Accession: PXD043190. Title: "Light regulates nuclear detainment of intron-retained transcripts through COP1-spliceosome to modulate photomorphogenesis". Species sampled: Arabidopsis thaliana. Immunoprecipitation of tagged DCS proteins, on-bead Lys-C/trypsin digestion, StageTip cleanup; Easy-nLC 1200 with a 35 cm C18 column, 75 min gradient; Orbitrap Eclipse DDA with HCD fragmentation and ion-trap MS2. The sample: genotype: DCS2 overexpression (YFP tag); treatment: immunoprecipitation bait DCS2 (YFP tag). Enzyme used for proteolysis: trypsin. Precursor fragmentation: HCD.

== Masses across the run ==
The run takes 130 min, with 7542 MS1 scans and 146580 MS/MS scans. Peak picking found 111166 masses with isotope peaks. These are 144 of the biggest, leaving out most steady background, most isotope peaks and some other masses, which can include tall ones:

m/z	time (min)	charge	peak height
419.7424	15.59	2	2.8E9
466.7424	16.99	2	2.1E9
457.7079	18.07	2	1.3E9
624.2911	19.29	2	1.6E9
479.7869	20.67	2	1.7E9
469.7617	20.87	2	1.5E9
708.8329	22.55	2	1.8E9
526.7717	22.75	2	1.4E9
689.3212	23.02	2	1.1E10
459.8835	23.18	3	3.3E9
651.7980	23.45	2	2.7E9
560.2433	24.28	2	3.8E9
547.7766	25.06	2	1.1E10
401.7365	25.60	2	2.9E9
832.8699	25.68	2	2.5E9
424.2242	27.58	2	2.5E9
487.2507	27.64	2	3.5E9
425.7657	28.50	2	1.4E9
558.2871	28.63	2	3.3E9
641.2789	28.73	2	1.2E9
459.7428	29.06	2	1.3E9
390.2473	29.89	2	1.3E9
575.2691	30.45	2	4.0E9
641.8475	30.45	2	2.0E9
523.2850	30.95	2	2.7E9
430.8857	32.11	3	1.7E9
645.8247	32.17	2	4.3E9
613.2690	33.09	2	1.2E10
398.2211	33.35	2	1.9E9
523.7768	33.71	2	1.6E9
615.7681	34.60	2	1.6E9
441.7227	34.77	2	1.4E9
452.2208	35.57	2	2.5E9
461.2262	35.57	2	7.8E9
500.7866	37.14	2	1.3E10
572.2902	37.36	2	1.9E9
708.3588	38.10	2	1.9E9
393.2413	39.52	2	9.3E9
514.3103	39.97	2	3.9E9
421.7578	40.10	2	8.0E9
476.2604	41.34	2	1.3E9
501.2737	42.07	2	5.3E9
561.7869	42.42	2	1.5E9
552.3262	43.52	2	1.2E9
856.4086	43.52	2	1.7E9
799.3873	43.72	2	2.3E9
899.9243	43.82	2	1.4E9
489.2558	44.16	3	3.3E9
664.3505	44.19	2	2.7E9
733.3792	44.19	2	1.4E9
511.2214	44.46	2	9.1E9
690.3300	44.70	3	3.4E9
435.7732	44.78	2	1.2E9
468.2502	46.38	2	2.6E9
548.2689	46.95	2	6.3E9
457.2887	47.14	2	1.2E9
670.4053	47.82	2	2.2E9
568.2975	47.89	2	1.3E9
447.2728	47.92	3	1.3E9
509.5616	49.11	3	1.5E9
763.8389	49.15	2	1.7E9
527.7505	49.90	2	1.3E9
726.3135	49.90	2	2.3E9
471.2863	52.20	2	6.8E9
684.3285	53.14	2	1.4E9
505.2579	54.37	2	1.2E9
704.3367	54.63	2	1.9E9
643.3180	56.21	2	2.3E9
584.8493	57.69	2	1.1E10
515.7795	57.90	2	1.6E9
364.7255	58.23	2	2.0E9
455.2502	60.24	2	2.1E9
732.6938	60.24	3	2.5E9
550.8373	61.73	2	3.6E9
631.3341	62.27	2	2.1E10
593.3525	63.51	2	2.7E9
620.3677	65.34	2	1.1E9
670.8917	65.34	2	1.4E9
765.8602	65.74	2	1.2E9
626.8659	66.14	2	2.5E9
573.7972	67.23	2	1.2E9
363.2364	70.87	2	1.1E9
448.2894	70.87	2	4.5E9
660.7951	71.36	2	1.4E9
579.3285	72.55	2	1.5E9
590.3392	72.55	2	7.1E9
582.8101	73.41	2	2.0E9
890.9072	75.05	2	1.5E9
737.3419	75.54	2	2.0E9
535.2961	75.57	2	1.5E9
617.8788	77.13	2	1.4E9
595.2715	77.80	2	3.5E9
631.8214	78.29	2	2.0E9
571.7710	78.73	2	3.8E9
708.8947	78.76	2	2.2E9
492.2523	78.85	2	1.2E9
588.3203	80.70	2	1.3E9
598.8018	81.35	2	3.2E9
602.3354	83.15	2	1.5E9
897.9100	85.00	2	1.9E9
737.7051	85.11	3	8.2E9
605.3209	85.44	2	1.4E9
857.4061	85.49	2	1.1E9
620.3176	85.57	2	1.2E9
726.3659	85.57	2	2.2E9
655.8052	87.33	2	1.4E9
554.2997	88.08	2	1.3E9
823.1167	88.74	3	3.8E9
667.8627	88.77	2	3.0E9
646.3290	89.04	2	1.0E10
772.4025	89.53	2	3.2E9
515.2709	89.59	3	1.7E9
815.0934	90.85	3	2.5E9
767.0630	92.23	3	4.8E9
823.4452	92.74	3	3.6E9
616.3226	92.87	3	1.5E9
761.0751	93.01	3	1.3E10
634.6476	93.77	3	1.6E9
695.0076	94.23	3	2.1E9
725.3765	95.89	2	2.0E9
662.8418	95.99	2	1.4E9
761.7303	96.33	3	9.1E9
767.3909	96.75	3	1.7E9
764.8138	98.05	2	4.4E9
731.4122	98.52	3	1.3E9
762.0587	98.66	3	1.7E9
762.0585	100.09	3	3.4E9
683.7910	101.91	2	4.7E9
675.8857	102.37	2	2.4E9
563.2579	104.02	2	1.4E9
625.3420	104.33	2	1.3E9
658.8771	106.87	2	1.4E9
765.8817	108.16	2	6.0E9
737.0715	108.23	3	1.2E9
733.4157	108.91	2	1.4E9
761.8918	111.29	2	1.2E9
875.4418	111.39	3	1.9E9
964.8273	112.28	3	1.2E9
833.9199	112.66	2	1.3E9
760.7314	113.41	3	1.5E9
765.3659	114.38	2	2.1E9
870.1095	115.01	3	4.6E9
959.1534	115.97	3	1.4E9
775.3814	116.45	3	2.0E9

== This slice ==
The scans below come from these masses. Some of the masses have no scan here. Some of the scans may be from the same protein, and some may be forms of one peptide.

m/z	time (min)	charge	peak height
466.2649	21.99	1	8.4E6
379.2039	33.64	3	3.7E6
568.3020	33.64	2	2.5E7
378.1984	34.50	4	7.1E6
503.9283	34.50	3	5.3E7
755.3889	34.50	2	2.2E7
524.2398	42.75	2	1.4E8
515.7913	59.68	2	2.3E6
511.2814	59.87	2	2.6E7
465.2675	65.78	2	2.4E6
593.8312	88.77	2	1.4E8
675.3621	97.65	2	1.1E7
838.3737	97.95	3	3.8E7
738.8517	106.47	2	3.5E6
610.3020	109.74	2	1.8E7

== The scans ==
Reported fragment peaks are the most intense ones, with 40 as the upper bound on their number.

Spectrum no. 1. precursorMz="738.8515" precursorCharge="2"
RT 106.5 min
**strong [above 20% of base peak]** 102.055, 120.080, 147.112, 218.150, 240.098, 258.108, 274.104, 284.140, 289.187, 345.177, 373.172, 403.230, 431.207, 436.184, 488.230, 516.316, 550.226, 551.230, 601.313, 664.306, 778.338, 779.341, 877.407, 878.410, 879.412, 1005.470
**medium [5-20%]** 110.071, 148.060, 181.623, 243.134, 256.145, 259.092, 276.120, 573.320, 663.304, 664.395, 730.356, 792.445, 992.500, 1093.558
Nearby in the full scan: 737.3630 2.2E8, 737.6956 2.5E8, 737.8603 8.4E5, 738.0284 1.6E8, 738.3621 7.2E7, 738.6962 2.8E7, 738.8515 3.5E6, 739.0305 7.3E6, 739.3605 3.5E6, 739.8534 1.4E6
Candidates, best first:
  VSGEVPWFGIEQE - 90%
Labelled peaks: E immonium 102.055, F immonium 120.080, y1 148.060, y2-H2O 258.108, y2-NH3 259.092, y2 276.120, a4 345.177, b4 373.172, y8 1005.470

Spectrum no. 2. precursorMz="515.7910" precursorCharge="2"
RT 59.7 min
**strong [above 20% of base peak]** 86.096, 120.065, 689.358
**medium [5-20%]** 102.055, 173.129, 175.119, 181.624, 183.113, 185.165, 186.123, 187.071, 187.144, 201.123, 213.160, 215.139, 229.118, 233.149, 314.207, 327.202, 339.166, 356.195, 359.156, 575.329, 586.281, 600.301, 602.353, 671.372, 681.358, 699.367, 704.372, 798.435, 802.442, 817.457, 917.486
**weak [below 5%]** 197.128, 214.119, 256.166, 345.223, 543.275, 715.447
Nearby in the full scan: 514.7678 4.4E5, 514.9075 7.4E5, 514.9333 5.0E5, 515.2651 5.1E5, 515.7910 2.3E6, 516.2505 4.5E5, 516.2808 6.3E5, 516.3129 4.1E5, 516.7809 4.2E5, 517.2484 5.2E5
Candidates, best first:
  ITEQAGVVLT - 99%
Labelled peaks: L/I immonium 86.096, y1-H2O 102.055, y1 120.065, internal VL-CO 185.165, a2 187.144, b2-H2O 197.128, internal VL 213.160, b2 215.139, y2 233.149, internal GVV 256.166, y3-H2O 314.207, internal AGVV 327.202, internal QAGV 356.195, internal TEQ 359.156, b5 543.275, b6 600.301, a7 671.372, b7-H2O 681.358, b7 699.367, b8 798.435, y9 917.486

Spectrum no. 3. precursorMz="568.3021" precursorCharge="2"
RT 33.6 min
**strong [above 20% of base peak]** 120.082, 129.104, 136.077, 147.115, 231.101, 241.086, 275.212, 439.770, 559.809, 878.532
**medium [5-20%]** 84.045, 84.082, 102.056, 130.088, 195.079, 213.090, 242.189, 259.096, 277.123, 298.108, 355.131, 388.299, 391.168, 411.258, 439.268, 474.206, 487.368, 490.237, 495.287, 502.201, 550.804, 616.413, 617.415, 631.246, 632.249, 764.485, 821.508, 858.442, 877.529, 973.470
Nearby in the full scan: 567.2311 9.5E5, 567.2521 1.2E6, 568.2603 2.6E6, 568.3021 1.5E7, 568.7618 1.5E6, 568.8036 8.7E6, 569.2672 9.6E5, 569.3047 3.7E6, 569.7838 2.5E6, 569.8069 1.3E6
Candidates, best first:
  EEGGFEVIKK - 99%
Labelled peaks: E-H2O immonium 84.045, K-NH3 immonium 84.082, a1 102.056, F immonium 120.082, y1-H2O 129.104, y1-NH3 130.088, y1 147.115, a2 231.101, b2-H2O 241.086, internal IK 242.189, b2 259.096, y2 275.212, internal FE 277.123, b3-H2O 298.108, b4-H2O 355.131, y3 388.299, internal EGGF 391.168, y8++ 439.268, y4 487.368, b5-H2O 502.201, y5 616.413, b6-H2O 631.246, y8 877.529

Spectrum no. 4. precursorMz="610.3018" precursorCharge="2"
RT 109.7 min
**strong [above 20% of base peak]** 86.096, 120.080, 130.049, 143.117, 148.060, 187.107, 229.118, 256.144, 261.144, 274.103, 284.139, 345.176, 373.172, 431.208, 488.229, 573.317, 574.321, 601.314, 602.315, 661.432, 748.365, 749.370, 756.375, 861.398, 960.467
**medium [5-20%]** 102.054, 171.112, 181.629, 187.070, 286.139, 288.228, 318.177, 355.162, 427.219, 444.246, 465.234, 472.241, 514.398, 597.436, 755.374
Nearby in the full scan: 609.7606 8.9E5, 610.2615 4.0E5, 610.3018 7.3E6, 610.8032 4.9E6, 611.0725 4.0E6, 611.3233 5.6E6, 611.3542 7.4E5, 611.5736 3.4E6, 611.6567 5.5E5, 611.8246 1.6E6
Compared with scan 1, this peptide measures about 257.10 Da lighter. Shared peaks include scan 1's b4 and y1. Moved by the same mass: that scan's y8 to 748.365 (y6 here).
Candidates, best first:
  VSGEVPWFGIE - 99%
Labelled peaks: L/I immonium 86.096, E immonium 102.054, F immonium 120.080, y1-H2O 130.049, y1 148.060, b2 187.107, y2 261.144, internal SGE 274.103, internal GEV 286.139, a4 345.176, b4-H2O 355.162, b4 373.172, internal PWF 431.208, a5 444.246, y4 465.234, b5 472.241, internal PWFG 488.229, internal PWFGI 601.314, y6 748.365, b7 755.374

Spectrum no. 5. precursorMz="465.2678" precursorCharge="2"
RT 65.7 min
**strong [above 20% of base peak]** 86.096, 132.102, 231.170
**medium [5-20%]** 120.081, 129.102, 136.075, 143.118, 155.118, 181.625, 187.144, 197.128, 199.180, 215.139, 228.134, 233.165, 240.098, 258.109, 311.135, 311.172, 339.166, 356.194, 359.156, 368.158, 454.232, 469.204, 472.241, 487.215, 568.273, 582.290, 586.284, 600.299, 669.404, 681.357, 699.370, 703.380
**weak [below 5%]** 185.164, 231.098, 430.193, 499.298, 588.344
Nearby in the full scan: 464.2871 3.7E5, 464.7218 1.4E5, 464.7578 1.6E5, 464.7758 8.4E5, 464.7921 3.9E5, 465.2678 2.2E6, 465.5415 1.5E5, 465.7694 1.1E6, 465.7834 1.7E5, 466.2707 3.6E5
Relative to scan 2, this peptide measures about 101.05 Da lighter. Shared peaks include that scan's b2, b6 and b7. Moved by the same mass: scan 2's y2 to 132.102 (y1 here).
Candidates, best first:
  ITEQAGVVL - 99%
Labelled peaks: L/I immonium 86.096, y1 132.102, a2 187.144, b2-H2O 197.128, b2 215.139, internal AGV 228.134, internal TE 231.098, y2 231.170, internal EQ-H2O 240.098, internal EQ 258.109, internal QAGV 356.194, internal TEQ 359.156, internal TEQA 430.193, b4-H2O 454.232, b4 472.241, b6-H2O 582.290, b6 600.299, b7-H2O 681.357, b7 699.370

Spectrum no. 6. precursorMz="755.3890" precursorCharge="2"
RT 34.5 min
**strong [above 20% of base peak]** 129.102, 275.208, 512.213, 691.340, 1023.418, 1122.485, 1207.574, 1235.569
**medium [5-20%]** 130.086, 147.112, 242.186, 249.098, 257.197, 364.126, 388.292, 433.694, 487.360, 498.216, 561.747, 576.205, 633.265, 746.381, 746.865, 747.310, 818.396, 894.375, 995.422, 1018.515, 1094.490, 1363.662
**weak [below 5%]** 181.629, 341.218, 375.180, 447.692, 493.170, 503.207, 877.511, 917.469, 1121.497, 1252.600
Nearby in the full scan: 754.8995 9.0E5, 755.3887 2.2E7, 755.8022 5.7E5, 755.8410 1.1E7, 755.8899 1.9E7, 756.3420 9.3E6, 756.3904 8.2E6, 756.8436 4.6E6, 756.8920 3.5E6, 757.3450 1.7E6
Relative to scan 3, this peptide measures about 374.17 Da heavier. The peaks in common include scan 3's y1, y2, y3, y4 and y8. Shifted by that mass: that scan's b2 to 633.265 (b5 here).
Candidates, best first:
  SMREEGGFEVIKK - 99%
Labelled peaks: y1-H2O 129.102, y1-NH3 130.086, y1 147.112, internal IK 242.186, y2-H2O 257.197, y2 275.208, b3 375.180, y3 388.292, b8++ 447.692, y4 487.360, b9-H2O++ 503.207, b9++ 512.213, b10++ 561.747, b5 633.265, p-H2O++ 746.381, b7 747.310, y8 877.511, b8 894.375, a9 995.422, b9 1023.418, a10 1094.490, b10 1122.485, a11 1207.574, b11 1235.569, b12 1363.662

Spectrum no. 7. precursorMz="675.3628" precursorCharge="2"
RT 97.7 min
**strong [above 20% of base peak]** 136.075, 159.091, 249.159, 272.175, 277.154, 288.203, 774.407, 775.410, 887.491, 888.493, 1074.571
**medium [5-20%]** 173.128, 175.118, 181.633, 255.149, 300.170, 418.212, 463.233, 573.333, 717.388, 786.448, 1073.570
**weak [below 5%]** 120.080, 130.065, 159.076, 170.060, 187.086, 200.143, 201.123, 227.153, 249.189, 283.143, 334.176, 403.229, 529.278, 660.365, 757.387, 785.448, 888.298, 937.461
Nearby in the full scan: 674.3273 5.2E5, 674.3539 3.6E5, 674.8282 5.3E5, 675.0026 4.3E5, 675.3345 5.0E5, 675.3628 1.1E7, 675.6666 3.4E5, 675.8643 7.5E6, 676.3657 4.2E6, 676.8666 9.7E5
Candidates, best first:
  YIWIGGSGIDLR - 99%
Labelled peaks: Y immonium 136.075, W immonium 159.091, y1 175.118, a2 249.159, internal IW-CO 272.175, b2 277.154, y2 288.203, internal IW 300.170, y3 403.229, b3 463.233, y5 573.333, y6 660.365, y7 717.388, y8-NH3 757.387, y8 774.407, y8 M+1 775.410, y9 887.491, y10 1073.570

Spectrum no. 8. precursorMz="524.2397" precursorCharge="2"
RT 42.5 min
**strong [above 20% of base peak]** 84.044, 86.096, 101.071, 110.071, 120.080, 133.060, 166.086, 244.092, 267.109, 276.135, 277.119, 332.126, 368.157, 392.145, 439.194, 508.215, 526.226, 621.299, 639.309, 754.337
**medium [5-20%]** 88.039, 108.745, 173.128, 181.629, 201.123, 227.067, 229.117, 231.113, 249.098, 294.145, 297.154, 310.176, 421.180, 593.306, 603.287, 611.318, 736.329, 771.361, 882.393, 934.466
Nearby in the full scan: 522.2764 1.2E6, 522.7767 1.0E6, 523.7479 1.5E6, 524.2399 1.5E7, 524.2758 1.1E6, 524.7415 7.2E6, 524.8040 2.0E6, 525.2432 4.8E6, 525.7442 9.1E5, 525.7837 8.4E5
Candidates, best first:
  HETASIDQF - 99%
Labelled peaks: E-H2O immonium 84.044, L/I immonium 86.096, D immonium 88.039, Q immonium 101.071, H immonium 110.071, F immonium 120.080, y1 166.086, internal SI-CO 173.128, internal SI 201.123, internal ID 229.117, internal DQ 244.092, b2-H2O 249.098, b2 267.109, y2-H2O 276.135, y2-NH3 277.119, y2 294.145, b3 368.157, y3-NH3 392.145, b4-H2O 421.180, b4 439.194, b5-H2O 508.215, b5 526.226, a6 611.318, b6-H2O 621.299, b6 639.309, b7-H2O 736.329, b7 754.337, b8 882.393

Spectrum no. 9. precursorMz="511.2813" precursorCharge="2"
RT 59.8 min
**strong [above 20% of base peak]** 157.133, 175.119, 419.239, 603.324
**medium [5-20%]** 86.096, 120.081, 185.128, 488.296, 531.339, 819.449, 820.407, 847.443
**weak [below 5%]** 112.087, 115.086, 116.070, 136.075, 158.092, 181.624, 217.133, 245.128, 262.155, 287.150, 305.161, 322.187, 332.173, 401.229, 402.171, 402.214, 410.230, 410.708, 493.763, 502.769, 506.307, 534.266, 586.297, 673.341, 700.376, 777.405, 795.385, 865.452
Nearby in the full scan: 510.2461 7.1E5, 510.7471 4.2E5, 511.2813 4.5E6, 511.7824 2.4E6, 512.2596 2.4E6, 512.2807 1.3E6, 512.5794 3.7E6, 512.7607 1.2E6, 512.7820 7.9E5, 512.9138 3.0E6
Candidates, best first:
  AIFRDPFR - 99%
Labelled peaks: L/I immonium 86.096, R-NH3 immonium 112.087, F immonium 120.081, a2 157.133, y1-NH3 158.092, y1 175.119, b2 185.128, internal PF-CO 217.133, internal PF 245.128, y2-NH3 305.161, y2 322.187, y3-H2O 401.229, y3-NH3 402.214, y6-NH3++ 410.708, y3 419.239, b4 488.296, p-NH3++ 502.769, y4 534.266, b5-NH3 586.297, b5 603.324, y5-NH3 673.341, b6 700.376, a7 819.449, y6-NH3 820.407, b7 847.443

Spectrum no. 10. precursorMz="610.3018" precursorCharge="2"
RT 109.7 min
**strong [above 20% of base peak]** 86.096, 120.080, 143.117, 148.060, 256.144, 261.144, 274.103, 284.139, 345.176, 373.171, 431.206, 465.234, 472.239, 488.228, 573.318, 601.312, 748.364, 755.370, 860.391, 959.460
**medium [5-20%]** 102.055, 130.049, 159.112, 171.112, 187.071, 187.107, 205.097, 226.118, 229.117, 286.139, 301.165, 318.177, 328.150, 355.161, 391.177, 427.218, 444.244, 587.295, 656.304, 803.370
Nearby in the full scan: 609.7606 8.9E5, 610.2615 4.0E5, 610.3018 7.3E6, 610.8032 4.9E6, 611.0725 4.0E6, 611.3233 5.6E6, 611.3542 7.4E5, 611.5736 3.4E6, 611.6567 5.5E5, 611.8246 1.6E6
Same precursor as scan 4 and at about the same time. The peaks in common include that scan's b2, b4, b5, b7, y1, y2, y4 and y6.
Candidates, best first:
  VSGEVPWFGIE - 99%
Labelled peaks: L/I immonium 86.096, E immonium 102.055, F immonium 120.080, y1-H2O 130.049, internal GI-CO 143.117, y1 148.060, a2 159.112, internal GI 171.112, internal GE 187.071, b2 187.107, internal FG 205.097, b3-H2O 226.118, internal EV 229.117, internal PW-CO 256.144, y2 261.144, internal SGE 274.103, internal PW 284.139, internal GEV 286.139, a4 345.176, b4-H2O 355.161, b4 373.171, internal WFG 391.177, internal PWF 431.206, a5 444.244, y4 465.234, b5 472.239, internal PWFG 488.228, internal PWFGI 601.312, y6 748.364, b7 755.370, b9 959.460

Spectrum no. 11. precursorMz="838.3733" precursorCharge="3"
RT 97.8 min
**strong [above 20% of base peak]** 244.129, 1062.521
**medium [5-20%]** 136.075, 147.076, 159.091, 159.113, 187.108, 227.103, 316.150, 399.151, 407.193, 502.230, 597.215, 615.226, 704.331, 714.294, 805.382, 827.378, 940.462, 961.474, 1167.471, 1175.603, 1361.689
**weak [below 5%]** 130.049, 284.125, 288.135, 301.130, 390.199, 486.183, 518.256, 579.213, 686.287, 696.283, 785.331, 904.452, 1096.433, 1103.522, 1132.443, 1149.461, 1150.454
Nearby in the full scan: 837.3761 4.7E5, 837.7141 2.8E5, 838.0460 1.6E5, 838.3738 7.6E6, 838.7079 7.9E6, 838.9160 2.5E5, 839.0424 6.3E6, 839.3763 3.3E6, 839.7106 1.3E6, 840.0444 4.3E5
Candidates, best first:
  WNYDGSSTGQAPGEDSEVILYPQ - 90%
Labelled peaks: y1-NH3 130.049, Y immonium 136.075, y1 147.076, W immonium 159.091, y2-NH3 227.103, y2 244.129, internal PGE 284.125, b2 301.130, internal SEV 316.150, internal PGED 399.151, y3 407.193, internal PGEDS 486.183, internal PGEDSE 615.226, b10 1096.433, b11-H2O 1149.461, b11 1167.471

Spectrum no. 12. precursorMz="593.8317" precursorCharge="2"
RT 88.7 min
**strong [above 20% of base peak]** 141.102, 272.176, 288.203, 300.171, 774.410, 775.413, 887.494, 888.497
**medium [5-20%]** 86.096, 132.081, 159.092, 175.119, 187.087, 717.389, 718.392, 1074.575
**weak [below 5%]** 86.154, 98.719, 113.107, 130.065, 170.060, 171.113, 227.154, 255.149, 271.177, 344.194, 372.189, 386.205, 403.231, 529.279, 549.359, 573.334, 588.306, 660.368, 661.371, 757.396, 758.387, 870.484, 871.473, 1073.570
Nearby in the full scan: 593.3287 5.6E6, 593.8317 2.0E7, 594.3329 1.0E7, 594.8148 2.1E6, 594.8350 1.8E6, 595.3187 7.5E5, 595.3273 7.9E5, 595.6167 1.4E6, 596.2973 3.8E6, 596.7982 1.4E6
Compared with scan 7, the neutral mass is about 163.06 Da lighter. Shared peaks include that scan's y2, y3, y5, y6, y7, y8, y9 and y10. Moved by the same mass: scan 7's b3 to 300.171 (b2 here).
Candidates, best first:
  IWIGGSGIDLR - 99%
Labelled peaks: L/I immonium 86.096, W immonium 159.092, internal IG 171.113, y1 175.119, y2-NH3 271.177, a2 272.176, y2 288.203, b2 300.171, y3-NH3 386.205, y3 403.231, y5 573.334, y6 660.368, y7 717.389, y8 774.410, y9 887.494, y10 1073.570

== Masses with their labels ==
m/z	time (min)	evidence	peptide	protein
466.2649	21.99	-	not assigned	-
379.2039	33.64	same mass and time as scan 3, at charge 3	EEGGFEVIKK	GLN2
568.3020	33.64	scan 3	EEGGFEVIKK	GLN2
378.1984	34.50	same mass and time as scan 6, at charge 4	SMREEGGFEVIKK	GLN2
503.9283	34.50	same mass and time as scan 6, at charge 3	SMREEGGFEVIKK	GLN2
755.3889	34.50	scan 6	SMREEGGFEVIKK	GLN2
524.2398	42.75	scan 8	HETASIDQF	GLN2
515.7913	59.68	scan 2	ITEQAGVVLT	GLN2
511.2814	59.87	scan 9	AIFRDPFR	GLN2
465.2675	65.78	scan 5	ITEQAGVVL	GLN2
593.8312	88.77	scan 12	IWIGGSGIDLR	GLN2
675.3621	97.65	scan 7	YIWIGGSGIDLR	GLN2
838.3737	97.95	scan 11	WNYDGSSTGQAPGEDSEVILYPQ	GLN2 (or a close relative)
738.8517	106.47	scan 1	VSGEVPWFGIEQE	GLN2
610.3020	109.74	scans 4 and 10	VSGEVPWFGIE	GLN2

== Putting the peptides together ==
- Scans 1, 2, 3, 4, 5, 6, 7, 8, 9, 10, 11 and 12: 11 peptides of Glutamine synthetase, chloroplastic/mitochondrial (GLN2, Q43127). These scans cover residues 81-92, 111-141, 177-189, 282-291, 314-326 and 354-362 of its 430 residues. 1 of the peptides could also come from a close relative.